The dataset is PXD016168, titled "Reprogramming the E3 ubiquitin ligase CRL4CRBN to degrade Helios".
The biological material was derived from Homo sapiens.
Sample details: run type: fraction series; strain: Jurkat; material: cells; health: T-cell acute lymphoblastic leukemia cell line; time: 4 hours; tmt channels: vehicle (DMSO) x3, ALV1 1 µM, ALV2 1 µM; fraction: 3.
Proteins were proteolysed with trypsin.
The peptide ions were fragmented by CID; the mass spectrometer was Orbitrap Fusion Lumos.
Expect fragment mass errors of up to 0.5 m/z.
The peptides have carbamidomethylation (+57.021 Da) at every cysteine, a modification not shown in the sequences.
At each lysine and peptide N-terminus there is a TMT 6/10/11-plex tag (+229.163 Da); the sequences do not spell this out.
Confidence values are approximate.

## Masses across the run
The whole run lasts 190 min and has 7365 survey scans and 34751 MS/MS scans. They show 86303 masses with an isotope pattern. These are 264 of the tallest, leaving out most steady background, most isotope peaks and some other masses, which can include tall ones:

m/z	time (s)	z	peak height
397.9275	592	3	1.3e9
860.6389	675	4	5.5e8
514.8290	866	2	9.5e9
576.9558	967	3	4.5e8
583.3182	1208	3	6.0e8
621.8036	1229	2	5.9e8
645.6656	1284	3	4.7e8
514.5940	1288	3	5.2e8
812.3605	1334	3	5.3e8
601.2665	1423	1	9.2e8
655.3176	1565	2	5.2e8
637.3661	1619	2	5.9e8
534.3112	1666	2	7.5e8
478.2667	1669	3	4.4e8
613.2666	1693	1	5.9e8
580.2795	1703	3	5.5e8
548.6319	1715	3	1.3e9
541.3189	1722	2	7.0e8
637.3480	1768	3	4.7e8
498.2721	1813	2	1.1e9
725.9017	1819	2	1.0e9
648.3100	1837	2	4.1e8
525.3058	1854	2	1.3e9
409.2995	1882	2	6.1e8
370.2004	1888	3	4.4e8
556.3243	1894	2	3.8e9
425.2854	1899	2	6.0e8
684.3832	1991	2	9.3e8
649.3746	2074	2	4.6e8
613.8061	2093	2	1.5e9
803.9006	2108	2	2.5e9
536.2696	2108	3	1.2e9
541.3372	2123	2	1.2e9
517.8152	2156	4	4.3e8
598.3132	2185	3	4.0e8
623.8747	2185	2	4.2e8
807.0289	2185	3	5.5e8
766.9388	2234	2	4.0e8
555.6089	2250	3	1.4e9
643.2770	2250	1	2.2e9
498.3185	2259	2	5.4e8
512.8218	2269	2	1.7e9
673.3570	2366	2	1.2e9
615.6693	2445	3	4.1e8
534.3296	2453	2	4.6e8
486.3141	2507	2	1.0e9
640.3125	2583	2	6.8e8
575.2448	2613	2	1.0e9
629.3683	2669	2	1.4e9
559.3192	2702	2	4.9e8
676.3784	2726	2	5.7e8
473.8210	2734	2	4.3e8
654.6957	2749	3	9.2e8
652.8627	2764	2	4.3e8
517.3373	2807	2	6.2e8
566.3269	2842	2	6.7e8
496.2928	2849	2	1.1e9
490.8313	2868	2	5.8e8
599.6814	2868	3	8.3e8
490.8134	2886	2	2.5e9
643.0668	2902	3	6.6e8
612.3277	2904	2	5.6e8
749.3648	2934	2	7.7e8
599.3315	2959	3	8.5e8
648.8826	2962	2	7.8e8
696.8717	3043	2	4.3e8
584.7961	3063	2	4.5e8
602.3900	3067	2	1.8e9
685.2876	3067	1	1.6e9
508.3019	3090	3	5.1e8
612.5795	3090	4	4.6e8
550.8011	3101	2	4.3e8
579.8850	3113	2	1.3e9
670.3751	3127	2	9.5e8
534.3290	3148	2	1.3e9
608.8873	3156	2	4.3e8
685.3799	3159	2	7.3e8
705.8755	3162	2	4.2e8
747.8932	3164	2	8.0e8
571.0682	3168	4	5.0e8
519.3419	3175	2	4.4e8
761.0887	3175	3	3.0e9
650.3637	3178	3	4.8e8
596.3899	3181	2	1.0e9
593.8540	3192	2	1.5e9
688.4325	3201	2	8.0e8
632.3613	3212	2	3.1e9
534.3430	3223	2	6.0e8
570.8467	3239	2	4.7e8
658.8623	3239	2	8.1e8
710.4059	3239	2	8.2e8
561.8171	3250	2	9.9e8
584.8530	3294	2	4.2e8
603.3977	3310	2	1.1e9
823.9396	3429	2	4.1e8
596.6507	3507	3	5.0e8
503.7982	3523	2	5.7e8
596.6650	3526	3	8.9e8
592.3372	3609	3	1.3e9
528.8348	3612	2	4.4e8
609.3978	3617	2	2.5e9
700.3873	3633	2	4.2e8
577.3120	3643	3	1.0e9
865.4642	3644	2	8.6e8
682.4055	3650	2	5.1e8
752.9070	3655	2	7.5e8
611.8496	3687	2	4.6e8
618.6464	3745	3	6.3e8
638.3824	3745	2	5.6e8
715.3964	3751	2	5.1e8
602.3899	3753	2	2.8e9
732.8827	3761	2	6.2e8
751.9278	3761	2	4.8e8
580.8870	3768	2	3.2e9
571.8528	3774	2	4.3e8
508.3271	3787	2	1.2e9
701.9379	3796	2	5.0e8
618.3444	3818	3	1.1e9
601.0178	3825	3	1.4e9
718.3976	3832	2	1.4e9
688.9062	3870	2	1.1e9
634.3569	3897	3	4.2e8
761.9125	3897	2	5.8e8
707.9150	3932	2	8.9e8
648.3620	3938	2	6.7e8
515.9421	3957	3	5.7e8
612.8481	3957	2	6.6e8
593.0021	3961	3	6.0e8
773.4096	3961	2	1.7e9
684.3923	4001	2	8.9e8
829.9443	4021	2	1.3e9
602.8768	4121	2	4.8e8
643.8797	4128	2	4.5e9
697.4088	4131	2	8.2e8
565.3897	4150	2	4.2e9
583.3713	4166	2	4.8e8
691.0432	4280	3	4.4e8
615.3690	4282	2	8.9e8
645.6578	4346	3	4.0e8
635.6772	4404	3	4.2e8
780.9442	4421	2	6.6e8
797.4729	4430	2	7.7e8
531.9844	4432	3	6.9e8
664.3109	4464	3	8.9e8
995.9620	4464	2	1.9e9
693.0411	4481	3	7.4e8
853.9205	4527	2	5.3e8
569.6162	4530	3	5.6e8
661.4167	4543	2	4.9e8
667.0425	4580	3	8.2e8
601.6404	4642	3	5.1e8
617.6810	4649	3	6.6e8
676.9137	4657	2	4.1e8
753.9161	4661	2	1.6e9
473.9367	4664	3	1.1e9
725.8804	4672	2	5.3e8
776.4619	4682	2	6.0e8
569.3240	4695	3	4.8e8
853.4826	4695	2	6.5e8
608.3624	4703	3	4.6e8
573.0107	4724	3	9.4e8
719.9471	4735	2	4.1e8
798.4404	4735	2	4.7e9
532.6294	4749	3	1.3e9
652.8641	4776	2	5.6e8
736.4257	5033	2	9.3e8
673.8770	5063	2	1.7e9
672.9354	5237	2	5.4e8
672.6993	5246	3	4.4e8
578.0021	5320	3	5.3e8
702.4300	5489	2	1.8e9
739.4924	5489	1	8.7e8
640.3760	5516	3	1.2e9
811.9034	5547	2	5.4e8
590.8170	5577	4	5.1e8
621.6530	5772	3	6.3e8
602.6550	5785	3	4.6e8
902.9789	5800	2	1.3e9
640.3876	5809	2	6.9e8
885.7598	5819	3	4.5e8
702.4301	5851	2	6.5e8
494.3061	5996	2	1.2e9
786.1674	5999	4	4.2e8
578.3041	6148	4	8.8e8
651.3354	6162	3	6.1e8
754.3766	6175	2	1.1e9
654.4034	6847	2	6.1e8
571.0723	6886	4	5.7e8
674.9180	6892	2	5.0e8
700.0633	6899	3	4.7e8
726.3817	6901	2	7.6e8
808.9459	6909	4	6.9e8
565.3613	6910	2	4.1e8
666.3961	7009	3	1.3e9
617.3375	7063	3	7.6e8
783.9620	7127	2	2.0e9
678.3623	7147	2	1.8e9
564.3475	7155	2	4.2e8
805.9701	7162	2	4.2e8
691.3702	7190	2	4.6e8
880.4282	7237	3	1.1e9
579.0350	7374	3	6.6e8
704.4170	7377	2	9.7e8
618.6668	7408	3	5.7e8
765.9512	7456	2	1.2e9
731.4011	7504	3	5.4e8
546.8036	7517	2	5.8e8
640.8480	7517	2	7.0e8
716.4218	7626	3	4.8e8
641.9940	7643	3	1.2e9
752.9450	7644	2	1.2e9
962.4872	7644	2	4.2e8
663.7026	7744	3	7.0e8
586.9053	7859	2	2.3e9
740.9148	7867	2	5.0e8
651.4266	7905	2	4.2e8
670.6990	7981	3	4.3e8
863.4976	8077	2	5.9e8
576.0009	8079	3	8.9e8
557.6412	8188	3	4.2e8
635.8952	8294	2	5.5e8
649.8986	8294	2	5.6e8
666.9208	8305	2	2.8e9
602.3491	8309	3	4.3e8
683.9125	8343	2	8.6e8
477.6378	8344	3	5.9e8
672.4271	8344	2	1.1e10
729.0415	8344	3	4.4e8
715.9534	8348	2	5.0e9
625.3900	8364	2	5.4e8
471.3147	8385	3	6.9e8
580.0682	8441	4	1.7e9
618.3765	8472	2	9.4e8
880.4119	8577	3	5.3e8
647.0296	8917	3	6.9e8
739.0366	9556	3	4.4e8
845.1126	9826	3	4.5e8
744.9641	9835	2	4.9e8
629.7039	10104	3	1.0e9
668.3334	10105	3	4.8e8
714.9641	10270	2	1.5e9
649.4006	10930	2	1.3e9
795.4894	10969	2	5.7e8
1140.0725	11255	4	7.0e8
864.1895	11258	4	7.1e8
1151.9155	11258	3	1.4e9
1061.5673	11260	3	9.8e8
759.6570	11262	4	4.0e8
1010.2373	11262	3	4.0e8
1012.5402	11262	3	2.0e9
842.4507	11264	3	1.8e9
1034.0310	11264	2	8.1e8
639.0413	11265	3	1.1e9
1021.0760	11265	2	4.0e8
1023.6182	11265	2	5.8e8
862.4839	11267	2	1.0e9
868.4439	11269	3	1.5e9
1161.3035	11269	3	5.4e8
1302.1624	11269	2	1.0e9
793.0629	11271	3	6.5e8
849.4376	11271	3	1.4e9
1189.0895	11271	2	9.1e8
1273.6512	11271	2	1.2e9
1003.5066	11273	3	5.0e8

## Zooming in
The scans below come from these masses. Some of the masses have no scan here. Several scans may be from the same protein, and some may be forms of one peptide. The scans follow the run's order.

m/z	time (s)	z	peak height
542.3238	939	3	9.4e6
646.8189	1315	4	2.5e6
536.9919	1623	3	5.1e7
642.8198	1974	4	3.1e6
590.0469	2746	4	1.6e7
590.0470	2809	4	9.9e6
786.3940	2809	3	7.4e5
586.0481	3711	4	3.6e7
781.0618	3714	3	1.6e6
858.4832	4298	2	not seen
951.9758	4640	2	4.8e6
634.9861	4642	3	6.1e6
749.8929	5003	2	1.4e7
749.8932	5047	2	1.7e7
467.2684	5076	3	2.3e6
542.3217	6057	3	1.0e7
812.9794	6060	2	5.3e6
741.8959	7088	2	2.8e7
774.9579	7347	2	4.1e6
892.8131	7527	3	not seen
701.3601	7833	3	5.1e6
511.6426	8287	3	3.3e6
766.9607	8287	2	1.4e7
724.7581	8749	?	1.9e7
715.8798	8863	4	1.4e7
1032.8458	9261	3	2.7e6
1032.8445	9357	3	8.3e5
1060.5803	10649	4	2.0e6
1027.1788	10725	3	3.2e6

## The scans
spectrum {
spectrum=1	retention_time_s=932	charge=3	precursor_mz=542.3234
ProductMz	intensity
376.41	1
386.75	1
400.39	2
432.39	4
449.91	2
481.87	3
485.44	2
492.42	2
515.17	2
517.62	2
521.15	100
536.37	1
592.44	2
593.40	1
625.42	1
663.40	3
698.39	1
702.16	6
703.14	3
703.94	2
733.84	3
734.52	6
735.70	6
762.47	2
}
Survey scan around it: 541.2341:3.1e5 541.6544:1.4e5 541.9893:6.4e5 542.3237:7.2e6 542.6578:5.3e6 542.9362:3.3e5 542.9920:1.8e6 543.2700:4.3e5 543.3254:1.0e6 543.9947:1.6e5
Peak annotations: 592.44 (y3), 663.40 (y4), 762.47 (y5), 734.52 (b2), 432.39 (b3++), 481.87 (b4++), 593.40 (y3 13C)
Best candidate: KM[+15.9949]EVASEK
Confidence: strong, 90%
Protein: Nuclear pore complex protein Nup50 (NUP50, Q9UKX7)

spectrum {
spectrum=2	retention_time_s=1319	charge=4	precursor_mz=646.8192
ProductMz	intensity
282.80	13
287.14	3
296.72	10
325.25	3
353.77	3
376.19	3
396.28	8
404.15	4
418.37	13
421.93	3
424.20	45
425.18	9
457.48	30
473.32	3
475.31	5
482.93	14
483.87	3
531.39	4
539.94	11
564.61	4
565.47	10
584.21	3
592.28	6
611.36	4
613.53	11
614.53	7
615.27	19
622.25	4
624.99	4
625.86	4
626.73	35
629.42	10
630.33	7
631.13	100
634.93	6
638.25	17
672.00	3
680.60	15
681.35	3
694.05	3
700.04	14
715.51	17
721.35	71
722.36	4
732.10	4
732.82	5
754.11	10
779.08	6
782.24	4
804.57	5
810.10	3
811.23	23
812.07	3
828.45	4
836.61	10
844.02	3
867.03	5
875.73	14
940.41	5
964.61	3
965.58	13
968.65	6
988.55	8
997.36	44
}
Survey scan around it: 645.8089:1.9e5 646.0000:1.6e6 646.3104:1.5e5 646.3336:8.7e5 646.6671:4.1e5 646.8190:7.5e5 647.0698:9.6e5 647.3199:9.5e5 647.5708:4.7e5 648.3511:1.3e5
Peak annotations: 457.48 (y5++), 565.47 (y7++), 680.60 (y9++), 754.11 (y10++), 811.23 (y11++), 875.73 (y12++), 968.65 (y14++), 997.36 (y15++), 721.35 (y17+++), 287.14 (b1), 424.20 (b2), 592.28 (b4), 296.72 (b4++), 418.37 (b7++), 964.61 (b8), 482.93 (b8++), 539.94 (b9++), 613.53 (b10++), 779.08 (b13++), 836.61 (b14++), 396.28 (a2), 425.18 (b2 13C)
Best candidate: GHPAGGEENM[+15.9949]TETDAFYKR
Confidence: very strong, 99%
Protein: Caspase-6 (CASP6, P55212)

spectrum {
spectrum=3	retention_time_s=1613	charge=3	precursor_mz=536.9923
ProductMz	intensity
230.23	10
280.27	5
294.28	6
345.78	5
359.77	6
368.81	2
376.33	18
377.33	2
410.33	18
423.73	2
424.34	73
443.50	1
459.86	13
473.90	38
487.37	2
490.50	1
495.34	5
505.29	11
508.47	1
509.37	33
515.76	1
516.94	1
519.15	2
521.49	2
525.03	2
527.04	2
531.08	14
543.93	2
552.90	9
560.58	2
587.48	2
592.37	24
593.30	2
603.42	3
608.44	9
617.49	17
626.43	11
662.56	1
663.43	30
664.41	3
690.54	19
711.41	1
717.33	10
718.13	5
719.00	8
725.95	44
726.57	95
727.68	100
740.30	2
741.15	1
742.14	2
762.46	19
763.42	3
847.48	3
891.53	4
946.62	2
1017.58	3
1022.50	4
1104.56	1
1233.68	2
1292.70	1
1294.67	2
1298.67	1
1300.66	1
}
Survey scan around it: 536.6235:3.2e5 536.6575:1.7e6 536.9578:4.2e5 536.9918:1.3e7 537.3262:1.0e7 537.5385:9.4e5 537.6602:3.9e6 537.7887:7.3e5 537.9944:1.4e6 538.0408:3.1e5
Against scan 1, the neutral mass is about 15.99 Da lighter. Shared peaks include scan 1's y3, y4 and y5. Moved by the same mass, divided by the ion's charge: scan 1's b3++ to 424.34, b4++ to 473.90.
Peak annotations: 376.33 (y1), 505.29 (y2), 592.37 (y3), 663.43 (y4), 762.46 (y5), 891.53 (y6), 1022.50 (y7), 587.48 (b1), 294.28 (b1++), 359.77 (b2++), 847.48 (b3), 424.34 (b3++), 946.62 (b4), 473.90 (b4++), 1017.58 (b5), 509.37 (b5++), 552.90 (b6++), 1233.68 (b7), 617.49 (b7++), 608.44 (b7-H2O++), 690.54 (a2), 531.08 (prec-H2O+++), 377.33 (y1 13C), 593.30 (y3 13C), 664.41 (y4 13C), 763.42 (y5 13C)
Best candidate: KMEVASEK
Confidence: very strong, 99%
Protein: Nuclear pore complex protein Nup50 (NUP50, Q9UKX7)

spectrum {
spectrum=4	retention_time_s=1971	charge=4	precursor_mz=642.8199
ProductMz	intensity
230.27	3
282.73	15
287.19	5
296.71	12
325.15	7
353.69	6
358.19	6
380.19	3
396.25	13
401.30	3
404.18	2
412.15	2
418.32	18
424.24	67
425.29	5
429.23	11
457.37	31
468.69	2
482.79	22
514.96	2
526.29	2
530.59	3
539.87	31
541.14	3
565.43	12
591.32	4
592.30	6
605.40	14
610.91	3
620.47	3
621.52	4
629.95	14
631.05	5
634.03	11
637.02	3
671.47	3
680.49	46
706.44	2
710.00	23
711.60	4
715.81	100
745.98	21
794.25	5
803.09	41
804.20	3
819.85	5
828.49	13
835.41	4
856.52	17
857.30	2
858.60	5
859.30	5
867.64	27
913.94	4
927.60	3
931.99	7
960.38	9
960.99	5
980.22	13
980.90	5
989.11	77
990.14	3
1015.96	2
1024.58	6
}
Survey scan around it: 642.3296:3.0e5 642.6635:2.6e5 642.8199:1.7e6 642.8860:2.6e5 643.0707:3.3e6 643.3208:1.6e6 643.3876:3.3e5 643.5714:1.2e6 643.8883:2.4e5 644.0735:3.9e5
Against scan 2, this peptide measures about 16.00 Da lighter. The peaks in common include scan 2's b4, b4++, b7++, b8++, b9++, y5++, y7++ and y9++. Shifted by that mass, divided by the ion's charge: scan 2's b10++ to 605.40, b14++ to 828.49, y10++ to 745.98, y11++ to 803.09, y12++ to 867.64.
Peak annotations: 457.37 (y5++), 565.43 (y7++), 629.95 (y8++), 680.49 (y9++), 745.98 (y10++), 803.09 (y11++), 867.64 (y12++), 931.99 (y13++), 960.38 (y14++), 989.11 (y15++), 1024.58 (y16++), 715.81 (y17+++), 287.19 (b1), 424.24 (b2), 592.30 (b4), 296.71 (b4++), 706.44 (b6), 835.41 (b7), 418.32 (b7++), 482.79 (b8++), 539.87 (b9++), 605.40 (b10++), 828.49 (b14++), 980.22 (y15-H2O++), 396.25 (a2), 425.29 (b2 13C)
Best candidate: GHPAGGEENMTETDAFYKR
Confidence: very strong, 99%
Protein: Caspase-6 (CASP6, P55212)

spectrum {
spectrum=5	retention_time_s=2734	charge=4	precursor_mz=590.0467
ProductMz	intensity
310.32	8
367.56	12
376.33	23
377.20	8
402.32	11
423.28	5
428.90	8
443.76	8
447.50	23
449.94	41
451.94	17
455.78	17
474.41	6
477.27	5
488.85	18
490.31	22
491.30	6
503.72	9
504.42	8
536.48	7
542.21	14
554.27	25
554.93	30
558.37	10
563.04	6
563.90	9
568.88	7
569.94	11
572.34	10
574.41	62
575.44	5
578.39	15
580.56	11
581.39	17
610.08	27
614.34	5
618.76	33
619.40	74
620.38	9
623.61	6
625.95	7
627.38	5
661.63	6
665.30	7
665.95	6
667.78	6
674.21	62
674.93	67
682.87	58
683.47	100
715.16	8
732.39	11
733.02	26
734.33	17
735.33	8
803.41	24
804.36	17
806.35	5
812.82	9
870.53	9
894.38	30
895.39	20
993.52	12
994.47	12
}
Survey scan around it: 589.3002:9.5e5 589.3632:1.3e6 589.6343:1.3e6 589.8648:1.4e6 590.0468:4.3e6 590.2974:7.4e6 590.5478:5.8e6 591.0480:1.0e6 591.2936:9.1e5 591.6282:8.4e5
Peak annotations: 376.33 (y1), 627.38 (y3), 554.27 (y7++), 618.76 (y8++), 682.87 (y9++), 732.39 (y10++), 542.21 (y11+++), 580.56 (y12+++), 734.33 (b4), 894.38 (b5), 993.52 (b6), 625.95 (b8++), 490.31 (y2 or b2), 735.33 (b4 13C), 895.39 (b5 13C)
Best candidate: M[+15.9949]LEDCVQETIHEHNK
Confidence: very strong, 99%
Protein: Integrator complex subunit 13 (INTS13, Q9NVM9)

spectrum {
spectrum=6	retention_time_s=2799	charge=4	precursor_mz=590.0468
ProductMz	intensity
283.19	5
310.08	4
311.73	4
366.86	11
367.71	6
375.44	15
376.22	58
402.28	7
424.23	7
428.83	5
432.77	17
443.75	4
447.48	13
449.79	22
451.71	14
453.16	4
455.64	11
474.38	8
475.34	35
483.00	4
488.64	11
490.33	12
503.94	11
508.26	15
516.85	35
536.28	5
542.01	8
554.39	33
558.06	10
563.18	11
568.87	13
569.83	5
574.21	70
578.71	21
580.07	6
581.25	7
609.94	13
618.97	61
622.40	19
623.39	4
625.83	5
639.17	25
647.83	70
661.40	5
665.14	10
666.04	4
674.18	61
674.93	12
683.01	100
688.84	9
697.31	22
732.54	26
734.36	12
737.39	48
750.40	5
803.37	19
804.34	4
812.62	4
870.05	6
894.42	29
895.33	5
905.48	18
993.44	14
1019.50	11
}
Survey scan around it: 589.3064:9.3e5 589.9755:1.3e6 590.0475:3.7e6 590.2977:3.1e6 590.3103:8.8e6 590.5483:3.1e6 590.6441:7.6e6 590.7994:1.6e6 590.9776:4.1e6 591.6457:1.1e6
The same precursor as scan 5. Recurring here: that scan's b5, b6, b8++, y1, y7++, y8++, y9++ and y10++.
Peak annotations: 376.22 (y1), 503.94 (y6++), 554.39 (y7++), 618.97 (y8++), 683.01 (y9++), 455.64 (y9+++), 732.54 (y10++), 812.62 (y11++), 870.05 (y12++), 734.36 (b4), 894.42 (b5), 993.44 (b6), 625.83 (b8++), 609.94 (y8-H2O++), 490.33 (y2 or b2), 895.33 (b5 13C)
Best candidate: M[+15.9949]LEDCVQETIHEHNK
Confidence: very strong, 99%
Protein: Integrator complex subunit 13 (INTS13, Q9NVM9)

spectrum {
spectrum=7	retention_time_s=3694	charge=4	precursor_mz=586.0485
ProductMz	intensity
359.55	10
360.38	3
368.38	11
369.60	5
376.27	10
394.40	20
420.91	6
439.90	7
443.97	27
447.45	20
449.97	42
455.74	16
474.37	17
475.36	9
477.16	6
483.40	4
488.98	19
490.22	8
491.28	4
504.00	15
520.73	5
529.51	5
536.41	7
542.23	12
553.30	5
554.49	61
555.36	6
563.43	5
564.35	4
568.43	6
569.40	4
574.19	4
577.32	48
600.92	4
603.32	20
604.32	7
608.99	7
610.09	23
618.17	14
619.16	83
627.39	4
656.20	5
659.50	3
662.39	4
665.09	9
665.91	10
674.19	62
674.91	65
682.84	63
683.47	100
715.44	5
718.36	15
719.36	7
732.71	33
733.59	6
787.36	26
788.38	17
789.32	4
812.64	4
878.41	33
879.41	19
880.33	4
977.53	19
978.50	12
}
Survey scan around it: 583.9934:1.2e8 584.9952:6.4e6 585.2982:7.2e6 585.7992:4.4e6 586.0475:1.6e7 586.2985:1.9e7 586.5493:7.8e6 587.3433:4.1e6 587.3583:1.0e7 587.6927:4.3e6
Compared with scan 5, this peptide measures about 15.99 Da lighter. Recurring here: scan 5's y1, y3, y7++, y8++, y9++, y10++ and y11+++. Shifted by that mass: scan 5's b4 to 718.36, b5 to 878.41, b6 to 977.53.
Peak annotations: 376.27 (y1), 627.39 (y3), 447.45 (y5++), 504.00 (y6++), 554.49 (y7++), 619.16 (y8++), 682.84 (y9++), 455.74 (y9+++), 732.71 (y10++), 812.64 (y11++), 542.23 (y11+++), 474.37 (b2), 603.32 (b3), 718.36 (b4), 878.41 (b5), 977.53 (b6), 553.30 (b7++), 604.32 (b3 13C), 719.36 (b4 13C), 879.41 (b5 13C), 978.50 (b6 13C)
Best candidate: MLEDCVQETIHEHNK
Confidence: very strong, 99%
Protein: Integrator complex subunit 13 (INTS13, Q9NVM9)

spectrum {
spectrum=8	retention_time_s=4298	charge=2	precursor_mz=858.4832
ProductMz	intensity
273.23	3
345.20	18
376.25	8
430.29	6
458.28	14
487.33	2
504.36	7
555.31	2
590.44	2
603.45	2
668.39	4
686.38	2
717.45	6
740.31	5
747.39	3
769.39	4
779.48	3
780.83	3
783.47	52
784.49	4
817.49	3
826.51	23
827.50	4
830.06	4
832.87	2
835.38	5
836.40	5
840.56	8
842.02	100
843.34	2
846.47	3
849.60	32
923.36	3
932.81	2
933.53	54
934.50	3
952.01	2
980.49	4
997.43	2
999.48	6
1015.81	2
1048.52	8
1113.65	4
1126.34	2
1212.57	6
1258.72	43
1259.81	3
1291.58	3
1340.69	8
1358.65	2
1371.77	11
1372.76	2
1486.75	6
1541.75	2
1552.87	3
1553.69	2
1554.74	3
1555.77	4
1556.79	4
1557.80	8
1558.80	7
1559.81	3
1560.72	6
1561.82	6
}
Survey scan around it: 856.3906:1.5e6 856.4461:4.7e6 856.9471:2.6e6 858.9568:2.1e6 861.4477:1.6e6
Peak annotations: 376.25 (y1), 504.36 (y2), 603.45 (y3), 717.45 (y4), 846.47 (y5), 933.53 (y6), 1048.52 (y7), 1258.72 (y9), 1371.77 (y10), 345.20 (b1), 458.28 (b2), 555.31 (b3), 668.39 (b4), 783.47 (b5), 999.48 (b7), 1113.65 (b8), 1212.57 (b9), 1340.69 (b10), 487.33 (y2-NH3), 430.29 (a2), 849.60 (prec-H2O++), 784.49 (b5 13C), 934.50 (y6 13C), 1259.81 (y9 13C), 1372.76 (y10 13C)
Best candidate: DLPLDSENVQK
Confidence: very strong, 99%
Protein: Centrosome-associated protein 350 (CEP350, Q5VT06)

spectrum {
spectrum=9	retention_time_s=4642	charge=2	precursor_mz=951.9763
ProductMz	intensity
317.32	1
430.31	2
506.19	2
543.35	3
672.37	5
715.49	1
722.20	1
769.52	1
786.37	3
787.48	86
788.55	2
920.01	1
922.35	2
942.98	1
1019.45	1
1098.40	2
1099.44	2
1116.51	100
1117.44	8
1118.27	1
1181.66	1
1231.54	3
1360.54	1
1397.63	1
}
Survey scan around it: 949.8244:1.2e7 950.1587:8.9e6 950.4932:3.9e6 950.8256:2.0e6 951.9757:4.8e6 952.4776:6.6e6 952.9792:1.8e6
Peak annotations: 506.19 (y5), 922.35 (y9), 1116.51 (y11), 1231.54 (y12), 430.31 (b2), 543.35 (b3), 672.37 (b4), 787.48 (b5), 1181.66 (b9), 788.55 (b5 13C), 1117.44 (y11 13C)
Best candidate: SILEDPPSISEGCGGR
Confidence: very strong, 99%
Protein: Integrator complex subunit 13 (INTS13, Q9NVM9)

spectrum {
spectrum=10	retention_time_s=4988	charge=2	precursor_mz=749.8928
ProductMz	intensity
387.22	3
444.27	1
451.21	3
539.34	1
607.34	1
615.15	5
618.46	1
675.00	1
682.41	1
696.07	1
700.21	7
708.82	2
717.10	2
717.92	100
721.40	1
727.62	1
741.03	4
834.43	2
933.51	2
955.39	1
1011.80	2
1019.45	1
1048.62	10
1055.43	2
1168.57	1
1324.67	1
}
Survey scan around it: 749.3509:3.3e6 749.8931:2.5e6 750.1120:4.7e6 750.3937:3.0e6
Peak annotations: 451.21 (y3), 444.27 (b2), 607.34 (b3), 721.40 (b4), 834.43 (b5), 933.51 (b6), 1048.62 (b7), 1324.67 (b9), 741.03 (prec-H2O++)
Best candidate: TIYNLVDM[+15.9949]ER
Confidence: strong, 90%
Protein: Integrator complex subunit 13 (INTS13, Q9NVM9)

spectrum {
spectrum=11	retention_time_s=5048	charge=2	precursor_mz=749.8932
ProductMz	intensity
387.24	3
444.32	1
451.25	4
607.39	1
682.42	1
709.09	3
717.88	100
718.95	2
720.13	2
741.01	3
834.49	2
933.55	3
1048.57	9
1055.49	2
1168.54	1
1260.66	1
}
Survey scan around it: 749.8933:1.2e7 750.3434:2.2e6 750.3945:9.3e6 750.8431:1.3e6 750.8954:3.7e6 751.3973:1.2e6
Same precursor as scan 10. The peaks in common include that scan's b2, b3, b5, b6, b7 and y3.
Peak annotations: 451.25 (y3), 1055.49 (y8), 444.32 (b2), 607.39 (b3), 834.49 (b5), 933.55 (b6), 1048.57 (b7), 741.01 (prec-H2O++)
Best candidate: TIYNLVDM[+15.9949]ER
Confidence: strong, 90%
Protein: Integrator complex subunit 13 (INTS13, Q9NVM9)

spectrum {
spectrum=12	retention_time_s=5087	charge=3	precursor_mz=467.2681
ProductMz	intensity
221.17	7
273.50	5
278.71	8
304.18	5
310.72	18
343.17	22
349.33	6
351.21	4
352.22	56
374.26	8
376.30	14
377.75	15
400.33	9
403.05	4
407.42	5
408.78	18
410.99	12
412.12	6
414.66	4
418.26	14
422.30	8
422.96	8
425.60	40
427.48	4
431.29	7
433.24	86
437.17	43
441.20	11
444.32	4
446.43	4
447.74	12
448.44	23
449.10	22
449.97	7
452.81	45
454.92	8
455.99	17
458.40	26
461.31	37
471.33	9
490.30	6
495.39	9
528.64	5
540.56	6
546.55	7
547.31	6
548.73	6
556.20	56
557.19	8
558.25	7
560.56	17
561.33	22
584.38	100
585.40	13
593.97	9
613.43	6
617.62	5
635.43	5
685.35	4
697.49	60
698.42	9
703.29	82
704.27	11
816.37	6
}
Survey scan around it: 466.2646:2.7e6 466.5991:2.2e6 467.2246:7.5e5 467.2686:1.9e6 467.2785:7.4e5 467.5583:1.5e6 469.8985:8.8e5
Peak annotations: 304.18 (y2), 441.20 (y3), 556.20 (y4), 703.29 (y5), 352.22 (y5++), 816.37 (y6), 408.78 (y6++), 310.72 (y7+++), 400.33 (b2), 471.33 (b3), 584.38 (b4), 697.49 (b5), 349.33 (b5++), 422.96 (b6++), 613.43 (b9++), 461.31 (prec-H2O+++), 557.19 (y4 13C), 585.40 (b4 13C), 698.42 (b5 13C), 704.27 (y5 13C)
Best candidate: GIALIFN[+0.9840]HER
Confidence: very strong, 99%
Protein: Caspase-6 (CASP6, P55212)

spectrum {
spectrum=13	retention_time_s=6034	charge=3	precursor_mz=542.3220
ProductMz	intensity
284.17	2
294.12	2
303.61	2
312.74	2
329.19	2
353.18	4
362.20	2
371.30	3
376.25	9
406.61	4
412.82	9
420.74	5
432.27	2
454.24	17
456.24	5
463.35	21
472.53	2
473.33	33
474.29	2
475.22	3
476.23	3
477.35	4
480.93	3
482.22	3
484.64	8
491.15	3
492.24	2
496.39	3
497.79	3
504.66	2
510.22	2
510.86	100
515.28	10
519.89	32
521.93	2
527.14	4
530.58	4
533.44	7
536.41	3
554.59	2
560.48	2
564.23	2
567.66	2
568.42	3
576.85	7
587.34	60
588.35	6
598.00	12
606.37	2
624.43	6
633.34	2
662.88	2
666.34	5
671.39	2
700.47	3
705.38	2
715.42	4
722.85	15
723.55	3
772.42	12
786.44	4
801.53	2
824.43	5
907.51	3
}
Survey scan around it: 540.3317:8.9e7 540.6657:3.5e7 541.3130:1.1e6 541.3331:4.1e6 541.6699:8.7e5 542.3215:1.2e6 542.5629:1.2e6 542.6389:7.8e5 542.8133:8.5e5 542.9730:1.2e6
Peak annotations: 376.25 (y1), 473.33 (y2), 700.47 (y4), 329.19 (b1), 463.35 (b6++), 519.89 (b7++), 587.34 (b3-NH3), 454.24 (b6-H2O++), 474.29 (y2 13C), 588.35 (b3-NH3 13C)
Best candidate: VQFFSSNLPK
Confidence: strong, 90%
Protein: Phosphatidylinositol 3,4,5-trisphosphate 3-phosphatase TPTE2 (TPTE2, Q6XPS3)

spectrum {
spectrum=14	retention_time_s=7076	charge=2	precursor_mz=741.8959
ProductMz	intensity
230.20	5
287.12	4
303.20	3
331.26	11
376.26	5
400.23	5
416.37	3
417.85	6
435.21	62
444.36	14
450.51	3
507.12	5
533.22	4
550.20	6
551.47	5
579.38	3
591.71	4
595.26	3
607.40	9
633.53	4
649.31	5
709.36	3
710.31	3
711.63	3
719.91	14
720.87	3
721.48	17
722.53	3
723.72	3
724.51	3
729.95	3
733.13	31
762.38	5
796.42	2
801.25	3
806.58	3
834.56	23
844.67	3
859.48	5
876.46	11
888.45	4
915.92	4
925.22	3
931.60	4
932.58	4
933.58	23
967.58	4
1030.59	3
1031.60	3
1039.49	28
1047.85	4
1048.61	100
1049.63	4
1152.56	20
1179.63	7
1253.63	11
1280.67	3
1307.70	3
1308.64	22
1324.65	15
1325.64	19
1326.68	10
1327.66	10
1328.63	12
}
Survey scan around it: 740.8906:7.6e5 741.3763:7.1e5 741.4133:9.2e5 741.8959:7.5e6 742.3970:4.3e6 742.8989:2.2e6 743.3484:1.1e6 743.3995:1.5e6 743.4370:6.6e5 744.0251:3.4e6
Relative to scan 10, the neutral mass is about 15.99 Da lighter. Recurring here: scan 10's b2, b3, b4, b5, b6 and b7. Moved by the same mass: scan 10's b9 to 1308.64, y3 to 435.21.
Peak annotations: 435.21 (y3), 550.20 (y4), 649.31 (y5), 762.38 (y6), 876.46 (y7), 1039.49 (y8), 1152.56 (y9), 331.26 (b1), 444.36 (b2), 607.40 (b3), 721.48 (b4), 834.56 (b5), 933.58 (b6), 1048.61 (b7), 1179.63 (b8), 1308.64 (b9), 287.12 (y2-NH3), 533.22 (y4-NH3), 859.48 (y7-NH3), 1030.59 (b7-H2O), 1031.60 (b7-NH3), 303.20 (a1), 416.37 (a2), 579.38 (a3), 806.58 (a5), 1280.67 (a9), 733.13 (prec-H2O++), 722.53 (b4 13C), 1049.63 (b7 13C)
Best candidate: TIYNLVDMER
Confidence: very strong, 99%
Protein: Integrator complex subunit 13 (INTS13, Q9NVM9)

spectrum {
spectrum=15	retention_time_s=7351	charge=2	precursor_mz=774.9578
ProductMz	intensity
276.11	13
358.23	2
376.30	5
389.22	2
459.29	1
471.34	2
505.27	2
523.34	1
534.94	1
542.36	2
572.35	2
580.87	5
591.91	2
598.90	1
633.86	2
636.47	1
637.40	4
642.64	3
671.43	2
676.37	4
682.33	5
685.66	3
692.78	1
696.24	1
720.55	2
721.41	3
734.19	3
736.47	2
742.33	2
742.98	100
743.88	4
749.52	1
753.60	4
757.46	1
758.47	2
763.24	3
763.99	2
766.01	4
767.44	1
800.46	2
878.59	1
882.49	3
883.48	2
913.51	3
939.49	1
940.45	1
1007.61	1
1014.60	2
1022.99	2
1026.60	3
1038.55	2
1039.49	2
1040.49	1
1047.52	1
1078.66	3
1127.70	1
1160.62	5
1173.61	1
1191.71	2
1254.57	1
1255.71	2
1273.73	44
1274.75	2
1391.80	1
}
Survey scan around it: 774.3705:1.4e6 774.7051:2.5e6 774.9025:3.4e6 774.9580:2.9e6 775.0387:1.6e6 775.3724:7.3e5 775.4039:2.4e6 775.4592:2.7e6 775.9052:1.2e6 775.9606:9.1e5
Peak annotations: 376.30 (y1), 523.34 (y2), 636.47 (y3), 1078.66 (y7), 1191.71 (y8), 358.23 (b1), 671.43 (b4), 800.46 (b5), 913.51 (b6), 1026.60 (b7), 766.01 (prec-H2O++)
Best candidate: QLAEEILM[+15.9949]K
Confidence: strong, 90%
Protein: GRB2-related adapter protein-like (GRAPL, Q8TC17) (or a close relative)

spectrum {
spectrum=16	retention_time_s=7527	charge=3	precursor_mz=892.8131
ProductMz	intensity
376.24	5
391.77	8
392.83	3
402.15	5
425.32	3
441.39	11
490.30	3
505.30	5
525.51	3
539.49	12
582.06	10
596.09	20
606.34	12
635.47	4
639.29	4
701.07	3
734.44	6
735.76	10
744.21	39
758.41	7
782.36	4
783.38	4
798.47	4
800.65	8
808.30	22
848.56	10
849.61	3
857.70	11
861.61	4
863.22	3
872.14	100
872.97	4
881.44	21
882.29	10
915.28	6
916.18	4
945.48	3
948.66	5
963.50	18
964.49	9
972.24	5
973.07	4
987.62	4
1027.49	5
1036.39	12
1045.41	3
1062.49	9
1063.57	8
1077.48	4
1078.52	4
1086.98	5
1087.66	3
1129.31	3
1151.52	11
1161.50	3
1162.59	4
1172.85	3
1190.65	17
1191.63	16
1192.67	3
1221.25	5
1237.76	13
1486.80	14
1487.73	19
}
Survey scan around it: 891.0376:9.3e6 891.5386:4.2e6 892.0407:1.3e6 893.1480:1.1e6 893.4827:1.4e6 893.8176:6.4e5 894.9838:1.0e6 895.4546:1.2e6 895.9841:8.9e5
Peak annotations: 376.24 (y1), 505.30 (y2), 606.34 (y3), 734.44 (y4), 848.56 (y5), 963.50 (y6), 1062.49 (y7), 1161.50 (y8), 1486.80 (y11), 744.21 (y11++), 800.65 (y12++), 402.15 (b2), 782.36 (b5), 391.77 (b5++), 881.44 (b6), 441.39 (b6++), 539.49 (b8++), 1190.65 (b9), 596.09 (b9++), 701.07 (b11++), 758.41 (b12++), 808.30 (b13++), 857.70 (b14++), 972.24 (b16++), 1036.39 (b17++), 1151.52 (b19++), 945.48 (y6-H2O), 635.47 (b10-H2O++), 849.61 (y5 13C), 882.29 (b6 13C), 964.49 (y6 13C), 1191.63 (b9 13C)
Best candidate: GN[+0.9840]QHDVPVIPLDVVDNQTEK
Confidence: strong, 90%
Alternative assignments: GNQ[+0.9840]HDVPVIPLDVVDNQTEK [very weak, 5%]
Localization is not certain.
Protein: Caspase-6 (CASP6, P55212)

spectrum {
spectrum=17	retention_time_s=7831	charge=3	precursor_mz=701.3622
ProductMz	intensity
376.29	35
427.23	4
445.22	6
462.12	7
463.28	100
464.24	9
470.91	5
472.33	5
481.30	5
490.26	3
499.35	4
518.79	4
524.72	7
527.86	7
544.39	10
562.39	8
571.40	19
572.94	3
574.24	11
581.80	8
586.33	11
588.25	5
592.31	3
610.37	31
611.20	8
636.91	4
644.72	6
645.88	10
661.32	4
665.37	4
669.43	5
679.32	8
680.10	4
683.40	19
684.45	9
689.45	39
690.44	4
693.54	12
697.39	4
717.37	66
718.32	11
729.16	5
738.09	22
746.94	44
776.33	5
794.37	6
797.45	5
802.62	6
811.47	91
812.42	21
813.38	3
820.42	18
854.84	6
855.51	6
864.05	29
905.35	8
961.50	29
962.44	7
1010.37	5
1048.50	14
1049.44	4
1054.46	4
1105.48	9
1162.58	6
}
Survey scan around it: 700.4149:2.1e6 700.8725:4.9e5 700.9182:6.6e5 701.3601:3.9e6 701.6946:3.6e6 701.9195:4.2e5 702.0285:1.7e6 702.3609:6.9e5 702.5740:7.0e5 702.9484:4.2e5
Peak annotations: 376.29 (y1), 463.28 (y2), 610.37 (y3), 697.39 (y4), 812.42 (y5), 499.35 (y7++), 1054.46 (y8), 527.86 (y8++), 571.40 (y9++), 644.72 (y10++), 693.54 (y11++), 472.33 (b2), 586.33 (b3), 717.37 (b4), 961.50 (b6), 1048.50 (b7), 524.72 (b7++), 1105.48 (b8), 1162.58 (b9), 581.80 (b9++), 645.88 (b10++), 746.94 (b12++), 820.42 (b13++), 864.05 (b14++), 592.31 (y3-H2O), 794.37 (y5-H2O), 562.39 (y9-H2O++), 797.45 (b5-NH3), 544.39 (b8-H2O++), 738.09 (b12-H2O++), 811.47 (b13-H2O++), 464.24 (y2 13C), 611.20 (y3 13C), 718.32 (b4 13C), 813.38 (y5 13C), 962.44 (b6 13C), 1049.44 (b7 13C)
Best candidate: ELNMPFSGGQDSFSK
Confidence: very strong, 99%
Protein: Centrosome-associated protein 350 (CEP350, Q5VT06)

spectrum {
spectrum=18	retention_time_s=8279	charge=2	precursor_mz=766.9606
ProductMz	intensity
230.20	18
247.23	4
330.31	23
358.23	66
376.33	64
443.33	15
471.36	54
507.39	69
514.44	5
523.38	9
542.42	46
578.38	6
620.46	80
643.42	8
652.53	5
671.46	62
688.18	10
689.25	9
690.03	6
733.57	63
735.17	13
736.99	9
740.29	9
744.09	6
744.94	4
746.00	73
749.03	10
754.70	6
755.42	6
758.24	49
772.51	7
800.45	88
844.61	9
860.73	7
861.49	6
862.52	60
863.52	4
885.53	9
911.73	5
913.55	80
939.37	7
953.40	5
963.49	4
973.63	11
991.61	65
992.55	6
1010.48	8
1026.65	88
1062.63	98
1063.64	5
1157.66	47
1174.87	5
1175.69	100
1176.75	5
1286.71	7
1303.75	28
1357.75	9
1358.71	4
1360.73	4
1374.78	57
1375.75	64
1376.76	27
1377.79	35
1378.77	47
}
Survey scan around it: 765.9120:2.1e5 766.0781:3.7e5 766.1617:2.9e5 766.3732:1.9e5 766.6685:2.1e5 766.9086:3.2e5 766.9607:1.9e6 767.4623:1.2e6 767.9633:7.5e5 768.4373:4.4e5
Against scan 15, this peptide measures about 15.99 Da lighter. Recurring here: scan 15's b1, b4, b5, b6, b7 and y1. Shifted by that mass: scan 15's y2 to 507.39, y3 to 620.46, y7 to 1062.63, y8 to 1175.69.
Peak annotations: 376.33 (y1), 507.39 (y2), 620.46 (y3), 733.57 (y4), 862.52 (y5), 991.61 (y6), 1062.63 (y7), 1175.69 (y8), 358.23 (b1), 471.36 (b2), 542.42 (b3), 671.46 (b4), 800.45 (b5), 913.55 (b6), 1026.65 (b7), 1157.66 (b8), 844.61 (y5-H2O), 973.63 (y6-H2O), 330.31 (a1), 443.33 (a2), 514.44 (a3), 643.42 (a4), 772.51 (a5), 885.53 (a6), 758.24 (prec-H2O++), 863.52 (y5 13C), 992.55 (y6 13C), 1063.64 (y7 13C), 1176.75 (y8 13C)
Best candidate: QLAEEILMK
Confidence: very strong, 99%
Protein: GRB2-related adapter protein-like (GRAPL, Q8TC17) (or a close relative)

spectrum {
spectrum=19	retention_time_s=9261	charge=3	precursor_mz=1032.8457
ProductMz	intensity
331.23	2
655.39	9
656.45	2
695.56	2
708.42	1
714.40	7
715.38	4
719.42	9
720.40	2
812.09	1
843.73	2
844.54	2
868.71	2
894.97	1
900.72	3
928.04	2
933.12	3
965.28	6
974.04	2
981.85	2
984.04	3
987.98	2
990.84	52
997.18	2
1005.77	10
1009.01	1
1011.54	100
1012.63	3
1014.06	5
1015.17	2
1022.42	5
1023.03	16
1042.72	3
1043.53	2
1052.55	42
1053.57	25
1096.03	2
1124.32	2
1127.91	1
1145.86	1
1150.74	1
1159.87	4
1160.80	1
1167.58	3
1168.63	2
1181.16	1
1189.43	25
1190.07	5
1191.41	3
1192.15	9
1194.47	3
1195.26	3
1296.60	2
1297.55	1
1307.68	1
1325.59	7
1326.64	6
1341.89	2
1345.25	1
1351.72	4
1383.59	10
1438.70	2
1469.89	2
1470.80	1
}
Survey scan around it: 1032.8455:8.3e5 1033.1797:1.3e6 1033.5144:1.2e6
Peak annotations: 331.23 (y3), 714.40 (y7), 1052.55 (y10), 1167.58 (y11), 1296.60 (y12), 1189.43 (y21++), 719.42 (b4), 965.28 (b14++), 1022.42 (b15++), 1325.59 (b21++), 1383.59 (b22++), 715.38 (y7 13C), 720.40 (b4 13C), 1053.57 (y10 13C), 1168.63 (y11 13C), 1297.55 (y12 13C)
Best candidate: NM[+15.9949]LDGYRPSMLYIEDPLQPGNDVGR isolated at M+1
Confidence: moderate, 80%
Alternative assignments: NMLDGYRPSM[+15.9949]LYIEDPLQPGNDVGR isolated at M+1 [very weak, 10%]; N[+0.9840]M[+15.9949]LDGYRPSMLYIEDPLQPGNDVGR [very weak, 5%]
Protein: Terminal nucleotidyltransferase 4B (TENT4B, Q8NDF8)

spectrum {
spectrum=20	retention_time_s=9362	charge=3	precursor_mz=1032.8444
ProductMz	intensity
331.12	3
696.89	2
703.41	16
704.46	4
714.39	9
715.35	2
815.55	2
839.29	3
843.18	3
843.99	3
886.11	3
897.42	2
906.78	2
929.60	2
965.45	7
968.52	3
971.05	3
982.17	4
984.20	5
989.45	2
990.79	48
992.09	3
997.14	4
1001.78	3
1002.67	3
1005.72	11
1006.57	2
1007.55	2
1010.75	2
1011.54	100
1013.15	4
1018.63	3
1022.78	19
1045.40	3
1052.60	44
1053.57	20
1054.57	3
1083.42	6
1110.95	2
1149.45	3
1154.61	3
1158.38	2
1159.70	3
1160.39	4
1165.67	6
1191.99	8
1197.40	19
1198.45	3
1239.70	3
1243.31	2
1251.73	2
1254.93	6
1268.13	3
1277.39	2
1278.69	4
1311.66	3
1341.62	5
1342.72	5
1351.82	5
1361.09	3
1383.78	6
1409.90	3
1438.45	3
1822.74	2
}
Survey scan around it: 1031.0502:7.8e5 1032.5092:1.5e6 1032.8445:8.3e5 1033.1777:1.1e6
Peak annotations: 331.12 (y3), 714.39 (y7), 1052.60 (y10), 1409.90 (y13), 1197.40 (y21++), 1254.93 (y22++), 703.41 (b4), 1022.78 (b15++), 1191.99 (b18++), 704.46 (b4 13C), 715.35 (y7 13C), 1053.57 (y10 13C)
Best candidate: NMLDGYRPSM[+15.9949]LYIEDPLQPGNDVGR isolated at M+1
Confidence: strong, 85%
Protein: Terminal nucleotidyltransferase 4B (TENT4B, Q8NDF8)

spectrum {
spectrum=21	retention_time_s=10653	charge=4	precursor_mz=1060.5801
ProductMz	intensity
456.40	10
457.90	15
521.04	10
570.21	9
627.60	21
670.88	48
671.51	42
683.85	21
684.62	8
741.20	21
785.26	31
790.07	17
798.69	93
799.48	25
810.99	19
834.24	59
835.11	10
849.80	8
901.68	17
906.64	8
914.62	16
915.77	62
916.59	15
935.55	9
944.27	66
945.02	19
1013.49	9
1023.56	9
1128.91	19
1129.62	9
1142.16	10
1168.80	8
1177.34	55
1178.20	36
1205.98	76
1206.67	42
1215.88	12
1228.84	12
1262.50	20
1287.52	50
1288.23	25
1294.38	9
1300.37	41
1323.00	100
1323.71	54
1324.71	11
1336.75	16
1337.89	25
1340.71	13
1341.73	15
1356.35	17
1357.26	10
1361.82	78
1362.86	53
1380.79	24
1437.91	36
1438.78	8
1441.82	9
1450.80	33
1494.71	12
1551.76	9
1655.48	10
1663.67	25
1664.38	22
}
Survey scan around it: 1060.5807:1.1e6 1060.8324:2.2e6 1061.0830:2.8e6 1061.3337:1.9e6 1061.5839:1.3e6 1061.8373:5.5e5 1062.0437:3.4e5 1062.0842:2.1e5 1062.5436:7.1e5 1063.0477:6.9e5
Peak annotations: 521.04 (y10++), 1340.71 (y13), 670.88 (y13++), 849.80 (y16++), 1128.91 (y21++), 1177.34 (y22++), 1205.98 (y23++), 1287.52 (y24++), 1323.00 (y25++), 1663.67 (y31++), 456.40 (b2), 914.62 (b4), 457.90 (b4++), 627.60 (b7++), 683.85 (b8++), 741.20 (b9++), 798.69 (b10++), 834.24 (b11++), 915.77 (b12++), 944.27 (b13++), 1023.56 (y10-NH3), 1551.76 (y15-NH3), 785.26 (y22+++ or y15++)
Best candidate: LITKPQNLNDAYGPPSNFLEIDVSNPQTVGVGR[+14.0157]GR
Confidence: very weak, 30%
Protein: Sorting nexin-3 (SNX3, O60493), if the peptide is right

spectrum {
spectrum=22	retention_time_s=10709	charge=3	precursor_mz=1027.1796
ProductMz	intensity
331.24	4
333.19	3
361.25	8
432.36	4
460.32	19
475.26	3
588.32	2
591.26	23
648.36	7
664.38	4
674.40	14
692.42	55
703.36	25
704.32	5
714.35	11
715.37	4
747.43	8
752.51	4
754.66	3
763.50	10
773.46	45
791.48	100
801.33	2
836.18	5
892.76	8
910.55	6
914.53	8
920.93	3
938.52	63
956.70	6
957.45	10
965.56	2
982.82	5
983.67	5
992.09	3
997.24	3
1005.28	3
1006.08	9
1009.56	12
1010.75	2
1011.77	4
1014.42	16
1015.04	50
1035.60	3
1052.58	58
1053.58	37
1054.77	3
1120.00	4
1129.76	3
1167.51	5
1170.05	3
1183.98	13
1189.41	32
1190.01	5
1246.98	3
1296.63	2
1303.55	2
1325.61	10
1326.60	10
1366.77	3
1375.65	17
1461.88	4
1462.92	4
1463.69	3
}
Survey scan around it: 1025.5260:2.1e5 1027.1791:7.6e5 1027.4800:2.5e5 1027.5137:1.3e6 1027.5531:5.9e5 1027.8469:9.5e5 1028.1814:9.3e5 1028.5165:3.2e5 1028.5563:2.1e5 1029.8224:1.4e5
Peak annotations: 331.24 (y3), 714.35 (y7), 1052.58 (y10), 1167.51 (y11), 1296.63 (y12), 1189.41 (y21++), 475.26 (b2), 588.32 (b3), 703.36 (b4), 836.18 (b12++), 892.76 (b13++), 957.45 (b14++), 1014.42 (b15++), 1183.98 (b18++), 1375.65 (b22++), 938.52 (y9-NH3), 1035.60 (y10-NH3), 704.32 (b4 13C), 715.37 (y7 13C), 1053.58 (y10 13C)
Best candidate: NMLDGYRPSMLYIEDPLQPGNDVGR
Confidence: strong, 90%
Protein: Terminal nucleotidyltransferase 4B (TENT4B, Q8NDF8)

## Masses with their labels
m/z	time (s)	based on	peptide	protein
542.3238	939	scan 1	KM[+15.9949]EVASEK	NUP50
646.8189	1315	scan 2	GHPAGGEENM[+15.9949]TETDAFYKR	CASP6
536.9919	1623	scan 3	KMEVASEK	NUP50
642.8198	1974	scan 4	GHPAGGEENMTETDAFYKR	CASP6
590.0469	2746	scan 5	M[+15.9949]LEDCVQETIHEHNK	INTS13
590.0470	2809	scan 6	M[+15.9949]LEDCVQETIHEHNK	INTS13
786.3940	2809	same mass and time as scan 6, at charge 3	M[+15.9949]LEDCVQETIHEHNK	INTS13
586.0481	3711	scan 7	MLEDCVQETIHEHNK	INTS13
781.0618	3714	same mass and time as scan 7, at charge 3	MLEDCVQETIHEHNK	INTS13
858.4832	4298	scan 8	DLPLDSENVQK	CEP350
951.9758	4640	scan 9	SILEDPPSISEGCGGR	INTS13
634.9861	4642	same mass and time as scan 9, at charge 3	SILEDPPSISEGCGGR	INTS13
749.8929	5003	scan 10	TIYNLVDM[+15.9949]ER	INTS13
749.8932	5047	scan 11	TIYNLVDM[+15.9949]ER	INTS13
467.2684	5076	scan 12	GIALIFN[+0.9840]HER	CASP6
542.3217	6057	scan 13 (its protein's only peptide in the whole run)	VQFFSSNLPK	TPTE2 (rests on one peptide)
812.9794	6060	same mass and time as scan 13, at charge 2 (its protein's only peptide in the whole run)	VQFFSSNLPK	TPTE2 (rests on one peptide)
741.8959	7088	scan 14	TIYNLVDMER	INTS13
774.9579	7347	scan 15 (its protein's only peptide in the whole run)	QLAEEILM[+15.9949]K	GRAPL (or a close relative) (rests on one peptide)
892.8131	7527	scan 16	GN[+0.9840]QHDVPVIPLDVVDNQTEK (site uncertain)	CASP6
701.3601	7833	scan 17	ELNMPFSGGQDSFSK	CEP350
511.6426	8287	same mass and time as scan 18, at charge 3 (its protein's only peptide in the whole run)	QLAEEILMK	GRAPL (or a close relative) (rests on one peptide)
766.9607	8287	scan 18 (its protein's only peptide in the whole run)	QLAEEILMK	GRAPL (or a close relative) (rests on one peptide)
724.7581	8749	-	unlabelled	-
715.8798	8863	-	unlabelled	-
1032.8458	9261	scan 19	NM[+15.9949]LDGYRPSMLYIEDPLQPGNDVGR isolated at M+1 (modification uncertain)	TENT4B
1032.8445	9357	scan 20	NMLDGYRPSM[+15.9949]LYIEDPLQPGNDVGR isolated at M+1	TENT4B
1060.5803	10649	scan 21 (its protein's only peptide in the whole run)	LITKPQNLNDAYGPPSNFLEIDVSNPQTVGVGR[+14.0157]GR (only a guess)	SNX3, if the peptide is right (rests on one peptide)
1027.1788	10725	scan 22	NMLDGYRPSMLYIEDPLQPGNDVGR	TENT4B

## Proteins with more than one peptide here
- Scans 2, 4, 12 and 16: 3 peptides of Caspase-6 (CASP6, P55212). These scans cover residues 10-28, 45-54 and 165-184 of its 293 residues.
- Scans 5, 6, 7, 9, 10, 11 and 14: 3 peptides of Integrator complex subunit 13 (INTS13, Q9NVM9). These scans cover residues 174-188, 394-409 and 497-506 of its 706 residues.
- Scans 8 and 17: 2 peptides of Centrosome-associated protein 350 (CEP350, Q5VT06). These scans cover residues 1664-1678 and 2302-2312 of its 3117 residues.